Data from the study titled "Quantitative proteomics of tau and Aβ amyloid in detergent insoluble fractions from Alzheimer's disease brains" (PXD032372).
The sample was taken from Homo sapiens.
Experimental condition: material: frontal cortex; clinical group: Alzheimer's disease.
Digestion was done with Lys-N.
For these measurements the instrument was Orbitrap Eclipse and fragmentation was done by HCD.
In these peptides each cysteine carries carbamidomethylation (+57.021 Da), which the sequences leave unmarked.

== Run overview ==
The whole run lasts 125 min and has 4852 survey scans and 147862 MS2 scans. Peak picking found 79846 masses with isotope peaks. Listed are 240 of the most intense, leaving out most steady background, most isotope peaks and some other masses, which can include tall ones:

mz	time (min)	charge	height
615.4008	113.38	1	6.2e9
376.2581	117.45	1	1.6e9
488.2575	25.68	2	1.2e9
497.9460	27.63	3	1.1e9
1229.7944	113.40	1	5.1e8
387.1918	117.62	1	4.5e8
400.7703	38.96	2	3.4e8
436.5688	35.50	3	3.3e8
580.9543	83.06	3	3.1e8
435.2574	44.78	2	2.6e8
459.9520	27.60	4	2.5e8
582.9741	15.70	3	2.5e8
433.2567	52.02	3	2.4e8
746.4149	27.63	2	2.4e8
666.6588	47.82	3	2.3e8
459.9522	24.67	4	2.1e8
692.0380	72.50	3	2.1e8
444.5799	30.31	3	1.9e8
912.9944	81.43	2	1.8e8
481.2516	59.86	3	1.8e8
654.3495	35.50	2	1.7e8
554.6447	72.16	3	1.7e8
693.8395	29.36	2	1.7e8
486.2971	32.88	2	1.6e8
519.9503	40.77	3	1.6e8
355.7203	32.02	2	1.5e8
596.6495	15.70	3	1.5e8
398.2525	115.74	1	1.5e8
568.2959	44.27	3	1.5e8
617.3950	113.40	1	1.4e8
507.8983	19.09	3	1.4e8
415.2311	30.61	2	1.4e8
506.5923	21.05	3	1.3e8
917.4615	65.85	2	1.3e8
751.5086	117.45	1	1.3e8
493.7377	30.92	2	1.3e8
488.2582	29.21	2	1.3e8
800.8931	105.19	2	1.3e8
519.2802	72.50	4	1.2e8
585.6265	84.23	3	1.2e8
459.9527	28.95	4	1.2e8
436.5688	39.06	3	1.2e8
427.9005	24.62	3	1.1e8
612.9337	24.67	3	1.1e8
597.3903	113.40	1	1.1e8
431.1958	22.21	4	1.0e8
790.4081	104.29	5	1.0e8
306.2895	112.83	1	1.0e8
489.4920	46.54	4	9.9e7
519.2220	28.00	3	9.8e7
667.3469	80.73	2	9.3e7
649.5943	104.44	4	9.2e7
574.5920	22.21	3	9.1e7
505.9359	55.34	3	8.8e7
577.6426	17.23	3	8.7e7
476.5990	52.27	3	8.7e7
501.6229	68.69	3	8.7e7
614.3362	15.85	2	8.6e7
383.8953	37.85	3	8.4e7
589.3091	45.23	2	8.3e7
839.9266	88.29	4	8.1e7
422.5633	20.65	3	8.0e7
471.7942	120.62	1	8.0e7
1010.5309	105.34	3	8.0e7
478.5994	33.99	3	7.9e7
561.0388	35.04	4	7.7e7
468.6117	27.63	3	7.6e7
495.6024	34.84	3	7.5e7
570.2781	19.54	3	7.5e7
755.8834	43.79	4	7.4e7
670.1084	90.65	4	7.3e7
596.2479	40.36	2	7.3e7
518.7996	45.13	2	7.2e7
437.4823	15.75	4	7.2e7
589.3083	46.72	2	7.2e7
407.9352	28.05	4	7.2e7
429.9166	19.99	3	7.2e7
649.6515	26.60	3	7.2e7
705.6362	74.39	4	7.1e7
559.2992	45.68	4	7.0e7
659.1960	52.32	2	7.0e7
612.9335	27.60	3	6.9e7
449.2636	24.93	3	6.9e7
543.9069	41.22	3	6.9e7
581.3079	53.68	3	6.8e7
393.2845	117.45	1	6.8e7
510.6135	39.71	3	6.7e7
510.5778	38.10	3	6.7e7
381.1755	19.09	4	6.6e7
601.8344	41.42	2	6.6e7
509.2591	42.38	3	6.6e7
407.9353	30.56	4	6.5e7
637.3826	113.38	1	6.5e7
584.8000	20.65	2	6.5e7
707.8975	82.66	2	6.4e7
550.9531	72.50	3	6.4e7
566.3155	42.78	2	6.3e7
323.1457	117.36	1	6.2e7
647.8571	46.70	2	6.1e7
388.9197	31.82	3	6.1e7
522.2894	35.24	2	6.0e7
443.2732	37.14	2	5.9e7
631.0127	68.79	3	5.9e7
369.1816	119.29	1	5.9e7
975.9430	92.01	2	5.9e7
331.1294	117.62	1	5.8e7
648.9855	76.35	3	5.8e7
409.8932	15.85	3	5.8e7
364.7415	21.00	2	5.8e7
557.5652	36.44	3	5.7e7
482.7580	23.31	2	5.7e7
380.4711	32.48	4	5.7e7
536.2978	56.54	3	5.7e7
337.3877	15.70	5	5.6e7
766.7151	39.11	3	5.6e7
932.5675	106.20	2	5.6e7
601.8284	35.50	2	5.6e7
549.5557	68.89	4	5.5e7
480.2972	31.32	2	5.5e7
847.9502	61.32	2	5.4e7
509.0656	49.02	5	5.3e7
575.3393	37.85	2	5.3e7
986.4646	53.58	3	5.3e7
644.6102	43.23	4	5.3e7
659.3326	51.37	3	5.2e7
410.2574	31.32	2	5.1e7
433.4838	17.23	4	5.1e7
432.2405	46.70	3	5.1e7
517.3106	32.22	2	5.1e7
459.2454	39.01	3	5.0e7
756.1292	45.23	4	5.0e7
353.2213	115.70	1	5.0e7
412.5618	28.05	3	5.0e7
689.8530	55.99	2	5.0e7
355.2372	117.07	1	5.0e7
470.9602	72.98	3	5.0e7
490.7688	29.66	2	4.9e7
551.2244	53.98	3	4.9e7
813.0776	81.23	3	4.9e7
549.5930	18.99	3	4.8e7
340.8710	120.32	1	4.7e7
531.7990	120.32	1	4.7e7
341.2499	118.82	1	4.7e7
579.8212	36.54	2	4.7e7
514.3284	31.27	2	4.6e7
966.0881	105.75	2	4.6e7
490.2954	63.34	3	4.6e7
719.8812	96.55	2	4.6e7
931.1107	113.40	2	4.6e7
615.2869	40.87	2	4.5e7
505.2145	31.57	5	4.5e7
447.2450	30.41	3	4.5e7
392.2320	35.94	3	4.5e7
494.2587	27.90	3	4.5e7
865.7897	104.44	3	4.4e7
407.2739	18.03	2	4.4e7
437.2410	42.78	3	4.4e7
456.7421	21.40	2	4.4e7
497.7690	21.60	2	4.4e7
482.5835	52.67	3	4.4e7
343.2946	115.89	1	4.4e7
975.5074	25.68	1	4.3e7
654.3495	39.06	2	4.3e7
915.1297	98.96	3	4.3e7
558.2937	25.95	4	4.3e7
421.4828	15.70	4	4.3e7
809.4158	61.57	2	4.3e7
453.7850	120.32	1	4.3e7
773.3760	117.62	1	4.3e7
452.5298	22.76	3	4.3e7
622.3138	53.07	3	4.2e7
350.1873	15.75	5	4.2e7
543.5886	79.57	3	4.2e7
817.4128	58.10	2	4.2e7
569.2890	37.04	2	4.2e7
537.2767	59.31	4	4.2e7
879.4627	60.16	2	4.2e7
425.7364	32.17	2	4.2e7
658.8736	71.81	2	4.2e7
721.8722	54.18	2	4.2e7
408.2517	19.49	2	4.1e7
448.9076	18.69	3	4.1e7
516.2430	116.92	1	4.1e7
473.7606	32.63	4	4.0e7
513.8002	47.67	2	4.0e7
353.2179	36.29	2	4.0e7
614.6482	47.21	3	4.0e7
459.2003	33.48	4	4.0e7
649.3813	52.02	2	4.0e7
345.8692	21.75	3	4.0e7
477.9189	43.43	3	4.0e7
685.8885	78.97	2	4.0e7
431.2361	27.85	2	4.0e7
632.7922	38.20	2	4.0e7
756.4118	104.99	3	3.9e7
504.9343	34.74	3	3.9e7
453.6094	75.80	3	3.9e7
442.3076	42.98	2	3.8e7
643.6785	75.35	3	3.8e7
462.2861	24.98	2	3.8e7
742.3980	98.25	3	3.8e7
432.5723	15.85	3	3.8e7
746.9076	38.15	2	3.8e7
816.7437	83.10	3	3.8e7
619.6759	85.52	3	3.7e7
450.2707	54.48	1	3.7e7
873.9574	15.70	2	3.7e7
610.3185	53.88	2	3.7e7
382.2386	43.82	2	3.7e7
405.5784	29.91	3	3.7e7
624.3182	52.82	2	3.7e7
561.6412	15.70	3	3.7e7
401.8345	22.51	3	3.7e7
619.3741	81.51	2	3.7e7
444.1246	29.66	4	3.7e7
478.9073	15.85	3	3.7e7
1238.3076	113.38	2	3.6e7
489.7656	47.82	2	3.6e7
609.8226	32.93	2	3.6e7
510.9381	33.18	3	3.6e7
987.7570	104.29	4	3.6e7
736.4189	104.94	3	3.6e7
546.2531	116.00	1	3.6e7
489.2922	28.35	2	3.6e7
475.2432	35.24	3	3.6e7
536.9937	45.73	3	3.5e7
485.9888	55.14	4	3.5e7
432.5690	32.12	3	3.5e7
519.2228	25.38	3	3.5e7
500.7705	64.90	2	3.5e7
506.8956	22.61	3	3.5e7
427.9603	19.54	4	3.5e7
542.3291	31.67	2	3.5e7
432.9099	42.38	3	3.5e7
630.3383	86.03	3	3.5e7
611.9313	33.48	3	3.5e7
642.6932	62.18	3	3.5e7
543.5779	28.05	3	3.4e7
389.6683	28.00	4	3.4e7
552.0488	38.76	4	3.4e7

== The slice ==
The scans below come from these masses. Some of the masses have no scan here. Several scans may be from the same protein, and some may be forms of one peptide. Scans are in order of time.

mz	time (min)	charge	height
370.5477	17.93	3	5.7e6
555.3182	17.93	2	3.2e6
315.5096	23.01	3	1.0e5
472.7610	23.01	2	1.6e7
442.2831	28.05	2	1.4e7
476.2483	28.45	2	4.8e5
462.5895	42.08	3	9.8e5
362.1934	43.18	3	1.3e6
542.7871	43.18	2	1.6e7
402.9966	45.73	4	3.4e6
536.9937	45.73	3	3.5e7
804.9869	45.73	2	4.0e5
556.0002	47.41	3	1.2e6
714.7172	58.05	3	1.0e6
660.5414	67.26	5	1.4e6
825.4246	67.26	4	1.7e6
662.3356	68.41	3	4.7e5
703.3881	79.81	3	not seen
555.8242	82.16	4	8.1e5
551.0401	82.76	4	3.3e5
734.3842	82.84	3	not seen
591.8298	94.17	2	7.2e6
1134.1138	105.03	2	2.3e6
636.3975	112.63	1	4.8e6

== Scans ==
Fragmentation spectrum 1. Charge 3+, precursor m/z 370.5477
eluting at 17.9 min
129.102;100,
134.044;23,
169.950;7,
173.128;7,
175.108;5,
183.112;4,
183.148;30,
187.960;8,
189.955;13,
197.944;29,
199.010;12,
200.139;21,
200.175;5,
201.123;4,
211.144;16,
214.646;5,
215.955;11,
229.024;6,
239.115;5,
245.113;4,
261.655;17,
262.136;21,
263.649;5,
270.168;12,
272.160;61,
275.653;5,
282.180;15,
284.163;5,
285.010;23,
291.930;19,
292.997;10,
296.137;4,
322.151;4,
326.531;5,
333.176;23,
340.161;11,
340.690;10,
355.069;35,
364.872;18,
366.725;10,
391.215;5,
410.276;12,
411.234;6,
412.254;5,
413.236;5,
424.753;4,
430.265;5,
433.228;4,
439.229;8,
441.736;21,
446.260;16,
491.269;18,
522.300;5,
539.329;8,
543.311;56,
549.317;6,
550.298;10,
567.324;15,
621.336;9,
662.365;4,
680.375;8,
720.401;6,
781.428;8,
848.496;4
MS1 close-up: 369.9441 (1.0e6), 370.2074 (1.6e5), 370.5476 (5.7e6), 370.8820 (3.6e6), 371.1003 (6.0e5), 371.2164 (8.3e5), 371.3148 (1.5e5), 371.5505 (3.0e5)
Peak assignments: 134.044: y1 +D | 262.136: y2 +K | 333.176: y3 +A | 446.260: y4 +L | 543.311: y5 +P | 272.160: y5²⁺ | 680.375: y6 +H | 340.690: y6²⁺ | 391.215: y7²⁺ +T | 441.736: y8²⁺ +T | 491.269: y9²⁺ +V | 430.265: b4 | 567.324: b5 +H | 284.163: b5²⁺ | 848.496: b8 +PLA | 424.753: b8²⁺ | 245.113: y2-NH3 | 263.649: y5-NH3²⁺ | 662.365: y6-H2O | 433.228: y8-NH3²⁺ | 211.144: b2-NH3 | 412.254: b4-H2O | 413.236: b4-NH3 | 549.317: b5-H2O | 550.298: b5-NH3 | 275.653: b5-NH3²⁺ | 200.175: a2 | 539.329: a5 | 364.872: prec-NH3³⁺ | 173.128: VT-CO internal | 183.112: VT-H2O internal | 200.139: AK internal | 201.123: VT internal | 239.115: TH internal | 282.180: PLA internal | 322.151: TTH-H2O internal | 340.161: TTH internal | 410.276: PLAK internal | 439.229: VTTH internal
Interpretation: KVTTHPLAKD 99%
From: Parkinson disease protein 7 (PARK7, Q99497)

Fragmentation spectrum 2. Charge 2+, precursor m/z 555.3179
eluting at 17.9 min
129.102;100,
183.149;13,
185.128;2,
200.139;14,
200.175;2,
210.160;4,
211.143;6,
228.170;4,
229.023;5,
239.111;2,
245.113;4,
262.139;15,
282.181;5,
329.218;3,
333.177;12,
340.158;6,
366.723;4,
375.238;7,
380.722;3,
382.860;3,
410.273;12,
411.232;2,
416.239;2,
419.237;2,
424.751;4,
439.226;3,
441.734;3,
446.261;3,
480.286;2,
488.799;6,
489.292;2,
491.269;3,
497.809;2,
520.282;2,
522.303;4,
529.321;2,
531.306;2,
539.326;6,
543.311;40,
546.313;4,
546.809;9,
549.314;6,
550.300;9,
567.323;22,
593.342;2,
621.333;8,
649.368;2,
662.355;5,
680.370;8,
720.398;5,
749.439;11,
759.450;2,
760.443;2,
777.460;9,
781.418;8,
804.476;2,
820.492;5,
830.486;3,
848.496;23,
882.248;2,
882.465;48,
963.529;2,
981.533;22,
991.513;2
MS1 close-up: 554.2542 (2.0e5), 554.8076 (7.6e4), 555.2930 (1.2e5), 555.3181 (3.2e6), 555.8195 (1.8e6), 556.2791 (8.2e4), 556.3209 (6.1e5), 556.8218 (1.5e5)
Same neutral mass as scan 1, in a different charge state and at about the same time. Recurring here: that scan's b8²⁺, y2, y3, y4, y5, y6, y8²⁺ and y9²⁺.
Peak assignments: 262.139: y2 +KD | 333.177: y3 +A | 446.261: y4 +L | 543.311: y5 +P | 680.370: y6 +H | 781.418: y7 +T | 882.465: y8 +T | 441.734: y8²⁺ | 981.533: y9 +V | 491.269: y9²⁺ | 228.170: b2 +KV | 329.218: b3 +T | 567.323: b5 +TH | 777.460: b7 +PL | 848.496: b8 +A | 424.751: b8²⁺ | 488.799: b9²⁺ +K | 245.113: y2-NH3 | 662.355: y6-H2O | 963.529: y9-H2O | 210.160: b2-H2O | 211.143: b2-NH3 | 549.314: b5-H2O | 550.300: b5-NH3 | 759.450: b7-H2O | 380.722: b7-NH3²⁺ | 830.486: b8-H2O | 416.239: b8-NH3²⁺ | 480.286: b9-NH3²⁺ | 200.175: a2 | 539.326: a5 | 546.313: prec-H2O²⁺ | 546.809: prec-NH3²⁺ | 185.128: LA internal | 200.139: AK internal | 239.111: TH internal | 282.181: PLA internal | 340.158: TTH internal | 410.273: PLAK internal | 419.237: HPLA internal | 439.226: VTTH internal
Interpretation: KVTTHPLAKD 99%
From: Parkinson disease protein 7 (PARK7, Q99497)

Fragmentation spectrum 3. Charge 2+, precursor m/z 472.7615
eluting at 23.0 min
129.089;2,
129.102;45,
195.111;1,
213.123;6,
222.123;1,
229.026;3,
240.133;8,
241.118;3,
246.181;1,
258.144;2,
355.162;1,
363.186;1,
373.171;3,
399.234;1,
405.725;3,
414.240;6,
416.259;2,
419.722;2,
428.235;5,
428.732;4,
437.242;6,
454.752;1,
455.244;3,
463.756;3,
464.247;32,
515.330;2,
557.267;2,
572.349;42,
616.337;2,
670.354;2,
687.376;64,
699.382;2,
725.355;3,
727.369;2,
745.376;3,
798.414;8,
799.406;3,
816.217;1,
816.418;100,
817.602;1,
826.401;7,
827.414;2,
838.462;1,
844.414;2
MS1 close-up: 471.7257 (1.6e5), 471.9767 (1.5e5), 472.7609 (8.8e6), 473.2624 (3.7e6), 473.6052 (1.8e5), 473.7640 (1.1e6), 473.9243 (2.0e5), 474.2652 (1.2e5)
Peak assignments: 416.259: y4 | 515.330: y5 +V | 572.349: y6 +G | 687.376: y7 +D | 816.418: y8 +E | 258.144: b2 +KE | 373.171: b3 +D | 428.235: b8²⁺ | 399.234: y4-NH3 | 670.354: y7-NH3 | 798.414: y8-H2O | 240.133: b2-H2O | 241.118: b2-NH3 | 355.162: b3-H2O | 725.355: b7-NH3 | 363.186: b7-NH3²⁺ | 419.722: b8-NH3²⁺ | 463.756: prec-H2O²⁺ | 464.247: prec-NH3²⁺
Interpretation: KEDGVRGLA 99%
From: Solute carrier family 25 member 3 (SLC25A3, Q00325)

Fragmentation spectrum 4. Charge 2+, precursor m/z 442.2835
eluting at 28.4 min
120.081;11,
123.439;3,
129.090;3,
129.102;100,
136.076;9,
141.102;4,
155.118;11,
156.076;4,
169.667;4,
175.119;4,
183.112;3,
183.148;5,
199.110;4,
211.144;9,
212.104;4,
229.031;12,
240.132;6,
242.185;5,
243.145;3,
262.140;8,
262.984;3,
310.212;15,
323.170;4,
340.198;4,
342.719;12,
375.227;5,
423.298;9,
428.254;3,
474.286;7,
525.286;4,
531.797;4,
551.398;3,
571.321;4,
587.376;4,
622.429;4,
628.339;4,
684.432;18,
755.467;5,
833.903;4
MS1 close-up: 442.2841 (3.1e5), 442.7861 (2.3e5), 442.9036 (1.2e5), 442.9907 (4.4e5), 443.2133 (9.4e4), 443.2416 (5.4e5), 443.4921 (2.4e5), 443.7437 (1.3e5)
Peak assignments: 262.140: y2 +KD | 375.227: y3 +L | 587.376: y5 +LV | 684.432: y6 +P | 342.719: y6²⁺ | 755.467: y7 +A | 622.429: b6 | 183.112: b2-NH3 | 310.212: PLV internal | 423.298: PLVL internal
Interpretation: KAPLVLKD 99%
From: Parkinson disease protein 7 (PARK7, Q99497)

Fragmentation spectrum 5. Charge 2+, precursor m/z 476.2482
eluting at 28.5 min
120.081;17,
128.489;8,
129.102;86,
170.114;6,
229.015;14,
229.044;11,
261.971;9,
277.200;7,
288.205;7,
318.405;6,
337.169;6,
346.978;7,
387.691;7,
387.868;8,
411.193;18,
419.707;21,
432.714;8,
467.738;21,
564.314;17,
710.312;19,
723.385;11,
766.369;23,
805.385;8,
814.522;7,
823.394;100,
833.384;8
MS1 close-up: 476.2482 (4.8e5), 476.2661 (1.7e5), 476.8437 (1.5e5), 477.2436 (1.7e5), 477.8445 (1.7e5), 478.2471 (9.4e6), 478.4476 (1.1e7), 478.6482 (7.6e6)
Peak assignments: 288.205: y2 +RL | 564.314: y4 +FE | 766.369: y6 +SD | 823.394: y7 +G | 805.385: y7-H2O | 467.738: prec-NH3²⁺ | 120.081: imm. F
Interpretation: KGSDFERL 95%
From: Electron transfer flavoprotein-ubiquinone oxidoreductase, mitochondrial (ETFDH, Q16134)

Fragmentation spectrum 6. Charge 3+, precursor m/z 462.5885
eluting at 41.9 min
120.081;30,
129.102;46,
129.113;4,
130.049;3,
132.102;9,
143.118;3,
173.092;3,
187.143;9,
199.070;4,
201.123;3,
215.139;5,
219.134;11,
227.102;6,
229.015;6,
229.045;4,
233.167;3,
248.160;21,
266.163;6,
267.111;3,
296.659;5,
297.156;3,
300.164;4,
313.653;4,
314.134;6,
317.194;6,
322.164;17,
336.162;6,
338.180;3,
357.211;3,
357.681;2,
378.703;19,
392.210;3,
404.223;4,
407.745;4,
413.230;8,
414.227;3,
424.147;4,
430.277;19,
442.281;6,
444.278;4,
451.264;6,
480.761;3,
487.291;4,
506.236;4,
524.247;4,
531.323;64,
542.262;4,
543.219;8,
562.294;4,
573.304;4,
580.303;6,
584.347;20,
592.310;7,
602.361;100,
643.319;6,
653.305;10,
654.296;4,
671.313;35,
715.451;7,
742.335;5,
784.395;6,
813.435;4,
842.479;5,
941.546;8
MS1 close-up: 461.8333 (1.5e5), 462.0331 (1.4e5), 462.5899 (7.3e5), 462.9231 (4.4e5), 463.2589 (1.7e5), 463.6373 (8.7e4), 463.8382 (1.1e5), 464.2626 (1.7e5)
Peak assignments: 317.194: y3 +RAA | 430.277: y4 +I | 531.323: y5 +T | 602.361: y6 +A | 715.451: y7 +I | 266.163: b2 +KH | 524.247: b4 +EE | 671.313: b5 +F | 336.162: b5²⁺ | 784.395: b6 +I | 300.164: y3-NH3 | 584.347: y6-H2O | 506.236: b4-H2O | 653.305: b5-H2O | 654.296: b5-NH3 | 643.319: a5 | 173.092: AT internal | 187.143: TI-CO internal | 215.139: TI internal | 267.111: HE internal | 543.219: HEEF internal | 120.081: imm. F | 129.113: imm. R
Interpretation: KHEEFIATIRAA 99%
From: Zinc finger C2HC domain-containing protein 1A (ZC2HC1A, Q96GY0)

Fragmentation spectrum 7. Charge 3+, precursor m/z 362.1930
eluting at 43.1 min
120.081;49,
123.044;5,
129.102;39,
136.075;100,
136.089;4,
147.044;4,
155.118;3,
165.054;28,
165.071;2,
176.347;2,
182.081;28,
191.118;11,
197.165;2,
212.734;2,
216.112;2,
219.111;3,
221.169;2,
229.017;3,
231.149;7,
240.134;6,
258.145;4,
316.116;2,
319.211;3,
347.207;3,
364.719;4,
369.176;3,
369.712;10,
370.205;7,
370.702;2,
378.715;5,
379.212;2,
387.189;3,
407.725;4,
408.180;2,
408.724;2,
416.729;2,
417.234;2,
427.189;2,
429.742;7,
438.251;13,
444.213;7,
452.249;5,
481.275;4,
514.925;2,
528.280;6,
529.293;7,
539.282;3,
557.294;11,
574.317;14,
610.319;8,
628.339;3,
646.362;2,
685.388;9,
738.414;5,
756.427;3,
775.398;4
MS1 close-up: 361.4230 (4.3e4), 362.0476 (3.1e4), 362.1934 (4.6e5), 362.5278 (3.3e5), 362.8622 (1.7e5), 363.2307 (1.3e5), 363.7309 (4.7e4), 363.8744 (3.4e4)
Peak assignments: 182.081: y1 +Y | 528.280: y4 +KAF | 258.145: b2 +KE | 387.189: b3 +E | 444.213: b4 +G | 557.294: b5 +L | 685.388: b6 +K | 756.427: b7 +A | 378.715: b7²⁺ | 452.249: b8²⁺ +F | 240.134: b2-H2O | 369.176: b3-H2O | 427.189: b4-NH3 | 539.282: b5-H2O | 738.414: b7-H2O | 369.712: b7-H2O²⁺ | 370.205: b7-NH3²⁺ | 191.118: AF-CO internal | 219.111: AF internal | 316.116: EEG internal | 347.207: KAF internal | 120.081: imm. F | 136.075: imm. Y
Interpretation: KEEGLKAFY 99%
From: Solute carrier family 25 member 3 (SLC25A3, Q00325)

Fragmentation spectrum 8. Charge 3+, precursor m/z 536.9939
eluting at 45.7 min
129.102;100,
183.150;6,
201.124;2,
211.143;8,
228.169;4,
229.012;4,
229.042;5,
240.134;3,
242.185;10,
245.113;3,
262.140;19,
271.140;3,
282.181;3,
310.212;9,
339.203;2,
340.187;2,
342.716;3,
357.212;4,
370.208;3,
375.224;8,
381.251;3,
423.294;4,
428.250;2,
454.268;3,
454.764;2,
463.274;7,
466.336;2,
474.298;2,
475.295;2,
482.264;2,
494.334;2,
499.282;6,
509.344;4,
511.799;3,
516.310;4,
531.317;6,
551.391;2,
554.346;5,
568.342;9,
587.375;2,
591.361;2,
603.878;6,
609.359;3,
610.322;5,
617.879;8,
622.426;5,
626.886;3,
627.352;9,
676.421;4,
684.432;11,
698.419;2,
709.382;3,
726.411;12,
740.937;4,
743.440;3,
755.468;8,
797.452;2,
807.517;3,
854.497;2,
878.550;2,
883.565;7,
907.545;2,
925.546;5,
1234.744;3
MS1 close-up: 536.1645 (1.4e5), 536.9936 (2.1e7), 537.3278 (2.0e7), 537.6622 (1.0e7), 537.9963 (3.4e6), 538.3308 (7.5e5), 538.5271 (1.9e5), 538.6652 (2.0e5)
Compared with scan 4, the neutral mass is about 725.41 Da heavier. Recurring here: that scan's y2, y3, y5, y6, y6²⁺ and y7.
Peak assignments: 262.140: y2 +KD | 375.224: y3 +L | 474.298: y4 +V | 587.375: y5 +L | 684.432: y6 +P | 342.716: y6²⁺ | 755.468: y7 +A | 883.565: y8 +K | 591.361: y11²⁺ +AQV | 626.886: y12²⁺ +A | 676.421: y13²⁺ +V | 740.937: y14²⁺ +E | 357.212: b3 +KEV | 428.250: b4 +A | 499.282: b5 +A | 627.352: b6 +Q | 726.411: b7 +V | 854.497: b8 +K | 925.546: b9 +A | 463.274: b9²⁺ | 511.799: b10²⁺ +P | 568.342: b11²⁺ +L | 1234.744: b12 +V | 617.879: b12²⁺ | 245.113: y2-NH3 | 240.134: b2-H2O | 339.203: b3-H2O | 340.187: b3-NH3 | 482.264: b5-NH3 | 610.322: b6-NH3 | 709.382: b7-NH3 | 907.545: b9-H2O | 454.268: b9-H2O²⁺ | 454.764: b9-NH3²⁺ | 609.359: b12-NH3²⁺ | 698.419: a7 | 531.317: prec-NH3³⁺ | 183.150: PL-CO internal | 211.143: PL internal | 228.169: VK internal | 242.185: LK internal | 271.140: AAQ internal | 282.181: APL internal | 310.212: PLV internal | 370.208: VAAQ internal | 381.251: APLV internal | 423.294: PLVL internal | 551.391: PLVLK internal
Interpretation: KEVAAQVKAPLVLKD 99%
From: Parkinson disease protein 7 (PARK7, Q99497)

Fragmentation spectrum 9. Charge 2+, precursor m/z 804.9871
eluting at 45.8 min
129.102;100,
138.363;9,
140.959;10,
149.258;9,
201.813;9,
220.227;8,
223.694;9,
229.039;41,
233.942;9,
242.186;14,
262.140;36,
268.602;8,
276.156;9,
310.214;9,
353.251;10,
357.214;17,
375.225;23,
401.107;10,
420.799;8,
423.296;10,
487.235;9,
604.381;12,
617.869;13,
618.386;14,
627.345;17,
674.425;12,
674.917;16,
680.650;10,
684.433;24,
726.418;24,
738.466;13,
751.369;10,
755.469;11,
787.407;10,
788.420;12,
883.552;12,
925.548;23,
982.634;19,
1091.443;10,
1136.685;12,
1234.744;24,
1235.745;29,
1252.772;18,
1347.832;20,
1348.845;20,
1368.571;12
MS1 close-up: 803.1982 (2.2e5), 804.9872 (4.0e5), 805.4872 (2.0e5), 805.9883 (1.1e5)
The same neutral mass as scan 8, at another charge and at about the same time. Recurring here: that scan's b9, b12, b12²⁺, y2, y3, y6, y7 and y8.
Peak assignments: 262.140: y2 +KD | 375.225: y3 +L | 684.433: y6 +PLV | 755.469: y7 +A | 883.552: y8 +K | 982.634: y9 +V | 1252.772: y12 +AAQ | 357.214: b3 +KEV | 627.345: b6 +AAQ | 726.418: b7 +V | 925.548: b9 +KA | 1234.744: b12 +PLV | 617.869: b12²⁺ | 1347.832: b13 +L | 674.425: b13²⁺ | 738.466: b14²⁺ +K | 1235.745: y12-NH3 | 242.186: LK internal | 310.214: PLV internal | 423.296: PLVL internal | 1348.845: b13 isotope
Interpretation: KEVAAQVKAPLVLKD 99%
From: Parkinson disease protein 7 (PARK7, Q99497)

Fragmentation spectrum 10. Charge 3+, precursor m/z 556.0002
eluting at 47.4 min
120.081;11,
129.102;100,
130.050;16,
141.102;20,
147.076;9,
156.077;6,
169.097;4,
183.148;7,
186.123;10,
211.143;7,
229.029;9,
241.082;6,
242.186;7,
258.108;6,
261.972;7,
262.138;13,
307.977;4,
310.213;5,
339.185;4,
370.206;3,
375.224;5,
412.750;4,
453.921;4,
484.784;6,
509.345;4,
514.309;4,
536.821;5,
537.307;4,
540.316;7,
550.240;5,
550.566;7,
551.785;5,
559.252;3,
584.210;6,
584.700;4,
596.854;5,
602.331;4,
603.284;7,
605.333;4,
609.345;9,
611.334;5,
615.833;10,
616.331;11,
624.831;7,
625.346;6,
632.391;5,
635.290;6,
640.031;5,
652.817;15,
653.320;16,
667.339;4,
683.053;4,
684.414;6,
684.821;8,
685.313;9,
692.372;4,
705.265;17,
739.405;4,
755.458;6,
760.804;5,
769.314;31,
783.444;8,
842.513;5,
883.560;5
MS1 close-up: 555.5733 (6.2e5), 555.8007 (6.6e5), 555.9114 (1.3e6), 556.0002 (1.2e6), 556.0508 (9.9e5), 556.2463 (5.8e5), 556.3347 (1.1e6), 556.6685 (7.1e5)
Relative to scan 8, this peptide measures about 57.02 Da heavier. Recurring here: that scan's y2, y3, y7 and y8. Moved by the same mass, divided by the ion's charge: scan 8's b7 to 783.444 (b8 here), b10²⁺ to 540.316 (b11²⁺ here), b11²⁺ to 596.854 (b12²⁺ here).
Peak assignments: 262.138: y2 +KD | 375.224: y3 +L | 755.458: y7 | 883.560: y8 +K | 186.123: b2 +GK | 783.444: b8 | 540.316: b11²⁺ +KAP | 596.854: b12²⁺ +L | 169.097: b2-NH3 | 667.339: b7-NH3
Interpretation: GKEVAAQVKAPLVLKD 85%

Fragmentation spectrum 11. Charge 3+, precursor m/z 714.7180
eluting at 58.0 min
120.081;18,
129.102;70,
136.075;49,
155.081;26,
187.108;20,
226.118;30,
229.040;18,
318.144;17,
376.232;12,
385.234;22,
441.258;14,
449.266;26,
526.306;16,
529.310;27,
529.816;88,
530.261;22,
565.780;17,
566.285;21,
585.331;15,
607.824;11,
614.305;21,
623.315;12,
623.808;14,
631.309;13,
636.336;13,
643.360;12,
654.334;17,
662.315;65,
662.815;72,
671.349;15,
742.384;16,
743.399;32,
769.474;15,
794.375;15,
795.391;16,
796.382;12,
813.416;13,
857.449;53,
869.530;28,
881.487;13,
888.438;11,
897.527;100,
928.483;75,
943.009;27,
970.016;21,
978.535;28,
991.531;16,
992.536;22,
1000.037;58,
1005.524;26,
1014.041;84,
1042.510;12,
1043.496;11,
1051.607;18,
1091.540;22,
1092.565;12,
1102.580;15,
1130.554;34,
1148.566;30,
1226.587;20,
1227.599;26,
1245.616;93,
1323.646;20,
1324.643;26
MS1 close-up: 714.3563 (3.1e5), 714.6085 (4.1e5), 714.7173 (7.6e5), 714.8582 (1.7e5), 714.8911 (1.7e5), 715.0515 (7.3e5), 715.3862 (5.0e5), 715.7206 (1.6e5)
Peak assignments: none made
Interpretation: unidentified

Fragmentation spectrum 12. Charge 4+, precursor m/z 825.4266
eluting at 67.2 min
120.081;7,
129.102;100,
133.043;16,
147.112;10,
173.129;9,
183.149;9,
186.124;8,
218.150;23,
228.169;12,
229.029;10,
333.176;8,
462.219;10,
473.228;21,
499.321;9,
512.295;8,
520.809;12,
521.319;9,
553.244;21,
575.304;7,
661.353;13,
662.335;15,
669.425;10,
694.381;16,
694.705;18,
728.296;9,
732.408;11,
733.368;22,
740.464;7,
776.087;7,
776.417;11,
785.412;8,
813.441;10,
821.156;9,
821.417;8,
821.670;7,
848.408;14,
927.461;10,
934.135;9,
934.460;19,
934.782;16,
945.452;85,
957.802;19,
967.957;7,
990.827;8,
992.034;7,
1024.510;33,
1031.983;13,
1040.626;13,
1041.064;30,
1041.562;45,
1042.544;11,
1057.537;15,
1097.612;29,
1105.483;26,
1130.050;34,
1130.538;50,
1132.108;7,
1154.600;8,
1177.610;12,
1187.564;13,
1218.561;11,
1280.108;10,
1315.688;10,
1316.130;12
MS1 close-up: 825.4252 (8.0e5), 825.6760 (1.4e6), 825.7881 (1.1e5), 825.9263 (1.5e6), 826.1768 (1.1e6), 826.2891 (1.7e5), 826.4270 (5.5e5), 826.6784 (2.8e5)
Peak assignments: 147.112: y1 +K | 218.150: y2 +A | 333.176: y3 +D | 462.219: y4 +E | 575.304: y5 +L | 662.335: y6 +S | 733.368: y7 +A | 848.408: y8 +D | 945.452: y9 +P | 473.228: y9²⁺ | 1105.483: y10 +C | 553.244: y10²⁺ | 1218.561: y11 +I | 967.957: y17²⁺ | 1031.983: y18²⁺ +Q | 1130.050: y20²⁺ +PV | 1187.564: y21²⁺ +D | 1280.108: y23²⁺ +GK | 934.135: y26³⁺ +GLA | 957.802: y27³⁺ +A | 990.827: y28³⁺ +V | 1024.510: y29³⁺ +T | 1057.537: y30³⁺ +V | 228.169: b2 +KV | 499.321: b5 +TVA | 669.425: b7 +GL | 740.464: b8 +A | 1040.626: b11 +GKD | 520.809: b11²⁺ | 661.353: b19³⁺ | 1041.064: b20²⁺ +V | 694.381: b20³⁺ | 1097.612: b21²⁺ +I | 1177.610: b22²⁺ +C | 785.412: b22³⁺ | 129.102: y1-H2O | 512.295: b11-NH3²⁺ | 821.156: prec-NH3⁴⁺ | 186.124: GK internal | 133.043: imm. C(cam) | 1041.562: b20²⁺ isotope
Interpretation: KVTVAGLAGKDPVQCSRDVVICPDASLEDAK 99%
From: Parkinson disease protein 7 (PARK7, Q99497)

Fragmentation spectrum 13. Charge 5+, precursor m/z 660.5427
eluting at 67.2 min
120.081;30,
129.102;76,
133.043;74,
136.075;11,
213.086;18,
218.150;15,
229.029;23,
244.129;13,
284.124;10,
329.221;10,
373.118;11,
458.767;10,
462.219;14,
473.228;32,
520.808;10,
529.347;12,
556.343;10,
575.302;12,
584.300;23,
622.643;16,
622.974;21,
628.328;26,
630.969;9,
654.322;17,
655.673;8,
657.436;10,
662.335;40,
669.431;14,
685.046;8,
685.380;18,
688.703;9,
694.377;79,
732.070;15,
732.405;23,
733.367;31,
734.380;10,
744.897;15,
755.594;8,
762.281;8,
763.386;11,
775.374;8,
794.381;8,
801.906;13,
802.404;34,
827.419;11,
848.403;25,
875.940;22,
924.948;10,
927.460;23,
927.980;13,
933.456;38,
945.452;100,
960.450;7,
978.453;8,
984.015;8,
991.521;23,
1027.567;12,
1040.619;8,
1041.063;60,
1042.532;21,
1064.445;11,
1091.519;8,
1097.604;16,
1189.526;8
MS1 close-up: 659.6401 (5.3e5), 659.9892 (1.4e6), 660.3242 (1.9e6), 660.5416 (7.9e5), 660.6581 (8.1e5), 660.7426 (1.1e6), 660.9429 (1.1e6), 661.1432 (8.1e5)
Same neutral mass as scan 12, in a different charge state and at about the same time. Recurring here: scan 12's y2, y4, y5, y6, y7, y8, y9 and y9²⁺.
Peak assignments: 218.150: y2 +AK | 462.219: y4 +ED | 575.302: y5 +L | 662.335: y6 +S | 733.367: y7 +A | 848.403: y8 +D | 945.452: y9 +P | 473.228: y9²⁺ | 329.221: b3 +KVT | 556.343: b6 +VAG | 669.431: b7 +L | 1040.619: b11 | 520.808: b11²⁺ | 628.328: b18³⁺ | 991.521: b19²⁺ +V | 1041.063: b20²⁺ +V | 694.377: b20³⁺ | 1097.604: b21²⁺ +I | 732.070: b21³⁺ | 129.102: y1-H2O | 213.086: DP internal | 244.129: KD internal | 284.124: PDA internal | 373.118: CPD internal | 133.043: imm. C(cam) | 732.405: b21³⁺ isotope
Interpretation: KVTVAGLAGKDPVQCSRDVVICPDASLEDAK 99%
From: Parkinson disease protein 7 (PARK7, Q99497)

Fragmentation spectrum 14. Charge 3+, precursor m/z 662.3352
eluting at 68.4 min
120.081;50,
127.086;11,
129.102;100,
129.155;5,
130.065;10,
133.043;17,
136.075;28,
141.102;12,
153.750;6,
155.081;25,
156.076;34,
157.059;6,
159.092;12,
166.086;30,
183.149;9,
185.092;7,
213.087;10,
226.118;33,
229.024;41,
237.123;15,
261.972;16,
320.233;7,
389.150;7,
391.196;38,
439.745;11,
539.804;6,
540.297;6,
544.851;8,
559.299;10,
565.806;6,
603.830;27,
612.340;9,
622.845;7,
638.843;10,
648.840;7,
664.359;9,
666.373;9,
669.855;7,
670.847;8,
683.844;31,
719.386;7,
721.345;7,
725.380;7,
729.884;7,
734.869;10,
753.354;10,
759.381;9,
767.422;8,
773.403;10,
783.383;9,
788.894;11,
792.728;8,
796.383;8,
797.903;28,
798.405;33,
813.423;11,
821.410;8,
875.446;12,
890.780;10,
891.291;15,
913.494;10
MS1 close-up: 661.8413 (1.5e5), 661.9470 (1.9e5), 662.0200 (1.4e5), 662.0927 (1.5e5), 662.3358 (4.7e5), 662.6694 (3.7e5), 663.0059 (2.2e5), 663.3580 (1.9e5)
Peak assignments: 166.086: y1 +F | 237.123: y2 +A | 391.196: y4 +PG | 439.745: b9²⁺ | 539.804: b11²⁺ +LS | 603.830: b13²⁺ +GA | 683.844: b14²⁺ +C | 797.903: b16²⁺ +LD | 127.086: b3-H2O²⁺ | 788.894: b16-H2O²⁺ | 226.118: PGA internal | 389.150: CLD internal | 120.081: imm. F | 133.043: imm. C(cam) | 798.405: b16²⁺ isotope
Interpretation: KAAQIGAHTLSGACLDPGAF 90%
From: Electron transfer flavoprotein-ubiquinone oxidoreductase, mitochondrial (ETFDH, Q16134)

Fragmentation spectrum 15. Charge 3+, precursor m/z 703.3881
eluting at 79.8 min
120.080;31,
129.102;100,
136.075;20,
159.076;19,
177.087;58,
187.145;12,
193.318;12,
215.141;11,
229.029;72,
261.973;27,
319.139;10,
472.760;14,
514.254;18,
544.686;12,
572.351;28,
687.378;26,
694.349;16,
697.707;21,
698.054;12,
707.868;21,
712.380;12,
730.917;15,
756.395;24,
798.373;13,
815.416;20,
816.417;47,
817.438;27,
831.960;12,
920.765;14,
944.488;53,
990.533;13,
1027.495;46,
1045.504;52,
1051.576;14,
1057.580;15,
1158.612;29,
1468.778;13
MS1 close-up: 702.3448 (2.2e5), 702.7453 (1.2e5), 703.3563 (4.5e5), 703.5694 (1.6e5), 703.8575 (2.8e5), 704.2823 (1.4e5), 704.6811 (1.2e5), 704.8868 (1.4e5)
Compared with scan 3, the neutral mass is about 1163.63 Da heavier. Recurring here: scan 3's y6, y7 and y8.
Peak assignments: 572.351: y6 | 687.378: y7 +D | 816.417: y8 +E | 472.760: y9²⁺ +K | 1057.580: y10 +L | 831.960: y16²⁺ | 990.533: y19²⁺ +GIF | 1051.576: b10 | 697.707: prec-NH3³⁺ | 319.139: FNG internal | 120.080: imm. F
Interpretation: KGIFNGFSVTLKEDGVRGLA 90%
From: Solute carrier family 25 member 3 (SLC25A3, Q00325)

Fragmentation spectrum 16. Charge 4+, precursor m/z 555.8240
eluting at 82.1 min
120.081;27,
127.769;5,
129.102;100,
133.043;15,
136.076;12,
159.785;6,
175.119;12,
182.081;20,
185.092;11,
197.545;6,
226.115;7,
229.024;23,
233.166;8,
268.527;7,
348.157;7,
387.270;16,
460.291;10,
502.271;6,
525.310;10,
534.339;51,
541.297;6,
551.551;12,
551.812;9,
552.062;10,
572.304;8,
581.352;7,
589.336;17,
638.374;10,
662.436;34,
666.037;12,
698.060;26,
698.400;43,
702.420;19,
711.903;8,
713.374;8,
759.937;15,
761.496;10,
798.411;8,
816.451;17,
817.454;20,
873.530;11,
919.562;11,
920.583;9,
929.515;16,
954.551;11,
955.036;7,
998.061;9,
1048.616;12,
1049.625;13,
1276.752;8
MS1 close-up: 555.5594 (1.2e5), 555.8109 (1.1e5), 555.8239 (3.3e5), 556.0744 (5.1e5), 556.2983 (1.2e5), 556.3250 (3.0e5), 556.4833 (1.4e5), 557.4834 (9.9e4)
Peak assignments: 175.119: y1 +R | 387.270: y3 +IV | 534.339: y4 +F | 662.436: y5 +K | 761.496: y6 +V | 919.562: y8 +SA | 460.291: y8²⁺ | 1048.616: y9 +E | 581.352: y10²⁺ +L | 638.374: y11²⁺ +N | 759.937: y13²⁺ +DK | 954.551: y16²⁺ +YLI | 998.061: y17²⁺ +S | 698.060: y18³⁺ +P | 589.336: b5 | 702.420: b6 +I | 817.454: b7 +D | 572.304: b5-NH3 | 185.092: PS internal | 348.157: PSY internal | 120.081: imm. F | 136.076: imm. Y | 698.400: y18³⁺ isotope | 1049.625: y9 isotope
Interpretation: KPSYLIDKNLESAVKFIVR 99%
From: Nck-associated protein 1 (NCKAP1, Q9Y2A7)

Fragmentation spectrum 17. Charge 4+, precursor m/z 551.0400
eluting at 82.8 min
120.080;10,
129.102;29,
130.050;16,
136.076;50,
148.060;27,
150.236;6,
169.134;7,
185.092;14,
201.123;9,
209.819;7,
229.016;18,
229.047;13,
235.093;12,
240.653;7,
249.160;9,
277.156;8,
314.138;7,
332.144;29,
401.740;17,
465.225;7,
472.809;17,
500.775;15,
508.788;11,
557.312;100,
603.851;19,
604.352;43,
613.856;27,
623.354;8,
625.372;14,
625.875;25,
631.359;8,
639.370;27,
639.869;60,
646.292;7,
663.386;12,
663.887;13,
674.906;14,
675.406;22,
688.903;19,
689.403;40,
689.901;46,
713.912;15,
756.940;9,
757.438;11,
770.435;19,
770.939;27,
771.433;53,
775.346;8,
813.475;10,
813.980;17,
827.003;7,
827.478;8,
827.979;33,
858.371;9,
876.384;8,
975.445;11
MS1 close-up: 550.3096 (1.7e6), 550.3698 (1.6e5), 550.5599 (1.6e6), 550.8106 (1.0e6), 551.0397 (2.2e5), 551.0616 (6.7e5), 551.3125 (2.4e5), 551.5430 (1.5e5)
Peak assignments: 401.740: y7²⁺ | 508.788: y9²⁺ +VD | 557.312: y10²⁺ +P | 613.856: y11²⁺ +I | 663.386: y12²⁺ +V | 713.912: y13²⁺ +T | 646.292: b6 | 876.384: b8 +ET | 975.445: b9 +V | 120.080: b3-H2O²⁺ | 185.092: b4-NH3²⁺ | 858.371: b8-H2O | 663.887: y12²⁺ isotope
Interpretation: KGAEEMETVIPVDVMRRAGI 90%
From: Parkinson disease protein 7 (PARK7, Q99497)

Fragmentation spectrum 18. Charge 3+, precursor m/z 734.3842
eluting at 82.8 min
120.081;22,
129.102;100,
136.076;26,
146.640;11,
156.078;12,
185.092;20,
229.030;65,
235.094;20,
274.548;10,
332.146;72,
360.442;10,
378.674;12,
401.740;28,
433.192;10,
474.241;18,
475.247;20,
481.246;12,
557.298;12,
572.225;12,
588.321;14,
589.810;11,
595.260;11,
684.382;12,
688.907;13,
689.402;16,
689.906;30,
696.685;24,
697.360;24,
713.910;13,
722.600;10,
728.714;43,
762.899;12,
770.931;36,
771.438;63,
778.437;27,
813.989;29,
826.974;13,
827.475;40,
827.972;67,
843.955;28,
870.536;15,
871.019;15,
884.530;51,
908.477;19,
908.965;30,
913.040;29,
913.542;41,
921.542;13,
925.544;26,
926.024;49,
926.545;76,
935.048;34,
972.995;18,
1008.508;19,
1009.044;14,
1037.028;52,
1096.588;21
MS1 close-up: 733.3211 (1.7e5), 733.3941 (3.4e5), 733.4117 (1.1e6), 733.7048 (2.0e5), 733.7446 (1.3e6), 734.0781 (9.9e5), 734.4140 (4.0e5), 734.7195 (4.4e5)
Peak assignments: 401.740: y7²⁺ | 713.910: y13²⁺ | 778.437: y14²⁺ +E | 843.955: y15²⁺ +M | 908.477: y16²⁺ +E | 972.995: y17²⁺ +E | 1008.508: y18²⁺ +A | 1037.028: y19²⁺ +G | 1096.588: y10-NH3 | 120.081: b3-H2O²⁺ | 185.092: b4-NH3²⁺ | 728.714: prec-NH3³⁺
Interpretation: KGAEEMETVIPVDVMRRAGI 90%
From: Parkinson disease protein 7 (PARK7, Q99497)

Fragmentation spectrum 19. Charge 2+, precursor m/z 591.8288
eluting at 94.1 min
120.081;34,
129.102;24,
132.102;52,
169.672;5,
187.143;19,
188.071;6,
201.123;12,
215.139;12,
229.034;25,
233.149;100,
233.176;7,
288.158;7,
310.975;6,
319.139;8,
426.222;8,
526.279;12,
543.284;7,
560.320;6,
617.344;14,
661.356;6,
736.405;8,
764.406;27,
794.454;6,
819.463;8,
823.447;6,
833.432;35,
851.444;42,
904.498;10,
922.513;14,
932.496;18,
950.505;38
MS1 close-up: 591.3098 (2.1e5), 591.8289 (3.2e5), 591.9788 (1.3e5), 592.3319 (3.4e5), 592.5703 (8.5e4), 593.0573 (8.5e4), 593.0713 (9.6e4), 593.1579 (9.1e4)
Peak assignments: 132.102: y1 +L | 233.149: y2 +T | 560.320: b5 | 617.344: b6 +G | 764.406: b7 +F | 851.444: b8 +S | 426.222: b8²⁺ | 950.505: b9 +V | 526.279: b10²⁺ +T | 215.139: y2-H2O | 543.284: b5-NH3 | 833.432: b8-H2O | 932.496: b9-H2O | 823.447: a8 | 922.513: a9 | 201.123: VT internal | 319.139: FNG internal | 120.081: imm. F
Interpretation: KGIFNGFSVTL 99%
From: Solute carrier family 25 member 3 (SLC25A3, Q00325)

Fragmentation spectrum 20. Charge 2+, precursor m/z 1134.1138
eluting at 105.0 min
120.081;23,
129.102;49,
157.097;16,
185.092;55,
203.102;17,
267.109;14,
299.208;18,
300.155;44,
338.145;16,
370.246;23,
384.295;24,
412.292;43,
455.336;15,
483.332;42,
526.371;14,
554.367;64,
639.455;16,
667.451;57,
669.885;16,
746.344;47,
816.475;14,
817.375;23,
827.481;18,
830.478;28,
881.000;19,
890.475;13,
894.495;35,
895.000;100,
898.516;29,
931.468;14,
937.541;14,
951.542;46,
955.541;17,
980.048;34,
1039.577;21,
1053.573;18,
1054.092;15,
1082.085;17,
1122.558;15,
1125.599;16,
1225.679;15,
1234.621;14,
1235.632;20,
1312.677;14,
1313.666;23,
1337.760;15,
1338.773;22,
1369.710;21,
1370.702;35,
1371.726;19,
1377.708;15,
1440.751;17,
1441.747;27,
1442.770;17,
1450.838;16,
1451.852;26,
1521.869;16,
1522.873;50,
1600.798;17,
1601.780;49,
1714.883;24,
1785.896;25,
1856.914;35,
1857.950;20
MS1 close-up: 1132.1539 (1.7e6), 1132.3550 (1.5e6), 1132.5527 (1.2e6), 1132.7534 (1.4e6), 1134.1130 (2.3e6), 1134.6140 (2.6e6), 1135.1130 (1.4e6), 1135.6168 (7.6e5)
Peak assignments: 746.344: y7 | 817.375: y8 +A | 1312.677: y13 | 1369.710: y14 +G | 1440.751: y15 +A | 1600.798: y16 +C | 299.208: b3 +KGL | 412.292: b4 +I | 483.332: b5 +A | 554.367: b6 +A | 667.451: b7 +I | 827.481: b8 +C | 898.516: b9 +A | 955.541: b10 +G | 1337.760: b14 | 1450.838: b15 +L | 1521.869: b16 +A | 894.495: b18²⁺ +HE | 384.295: a4 | 455.336: a5 | 526.371: a6 | 639.455: a7 | 1125.599: prec-NH3²⁺ | 300.155: EIG internal | 338.145: AHE internal | 120.081: imm. F | 1338.773: b14 isotope | 1441.747: y15 isotope | 1451.852: b15 isotope
Interpretation: KGLIAAICAGPTALLAHEIGFGS 99%
From: Parkinson disease protein 7 (PARK7, Q99497)

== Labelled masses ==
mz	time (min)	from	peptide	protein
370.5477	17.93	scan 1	KVTTHPLAKD	PARK7
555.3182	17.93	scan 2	KVTTHPLAKD	PARK7
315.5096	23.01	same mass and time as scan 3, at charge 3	KEDGVRGLA	SLC25A3
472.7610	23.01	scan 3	KEDGVRGLA	SLC25A3
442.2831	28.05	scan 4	KAPLVLKD	PARK7
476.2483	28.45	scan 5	KGSDFERL	ETFDH
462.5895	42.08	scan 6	KHEEFIATIRAA	ZC2HC1A
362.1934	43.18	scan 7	KEEGLKAFY	SLC25A3
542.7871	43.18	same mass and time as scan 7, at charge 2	KEEGLKAFY	SLC25A3
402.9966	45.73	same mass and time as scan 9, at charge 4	KEVAAQVKAPLVLKD	PARK7
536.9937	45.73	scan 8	KEVAAQVKAPLVLKD	PARK7
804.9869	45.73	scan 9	KEVAAQVKAPLVLKD	PARK7
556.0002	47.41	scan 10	GKEVAAQVKAPLVLKD	-
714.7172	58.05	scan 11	unlabelled	-
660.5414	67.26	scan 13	KVTVAGLAGKDPVQCSRDVVICPDASLEDAK	PARK7
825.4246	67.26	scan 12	KVTVAGLAGKDPVQCSRDVVICPDASLEDAK	PARK7
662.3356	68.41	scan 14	KAAQIGAHTLSGACLDPGAF	ETFDH
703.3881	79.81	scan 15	KGIFNGFSVTLKEDGVRGLA	SLC25A3
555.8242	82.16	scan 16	KPSYLIDKNLESAVKFIVR	NCKAP1
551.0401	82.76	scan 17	KGAEEMETVIPVDVMRRAGI	PARK7
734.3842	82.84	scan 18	KGAEEMETVIPVDVMRRAGI	PARK7
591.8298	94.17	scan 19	KGIFNGFSVTL	SLC25A3
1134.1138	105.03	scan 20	KGLIAAICAGPTALLAHEIGFGS	PARK7
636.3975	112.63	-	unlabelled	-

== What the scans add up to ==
- Scans 1, 2, 4, 8, 9, 12, 13, 17, 18 and 20: 6 peptides of Parkinson disease protein 7 (PARK7, Q99497). These scans cover residues 12-62, 99-131 and 175-189 of its 189 residues.
- Scans 3, 7, 15 and 19: 4 peptides of Solute carrier family 25 member 3 (SLC25A3, Q00325). These scans cover residues 101-120 and 209-217 of its 362 residues.
- Scans 5 and 14: 2 peptides of Electron transfer flavoprotein-ubiquinone oxidoreductase, mitochondrial (ETFDH, Q16134). These scans cover residues 105-124 and 489-496 of its 617 residues.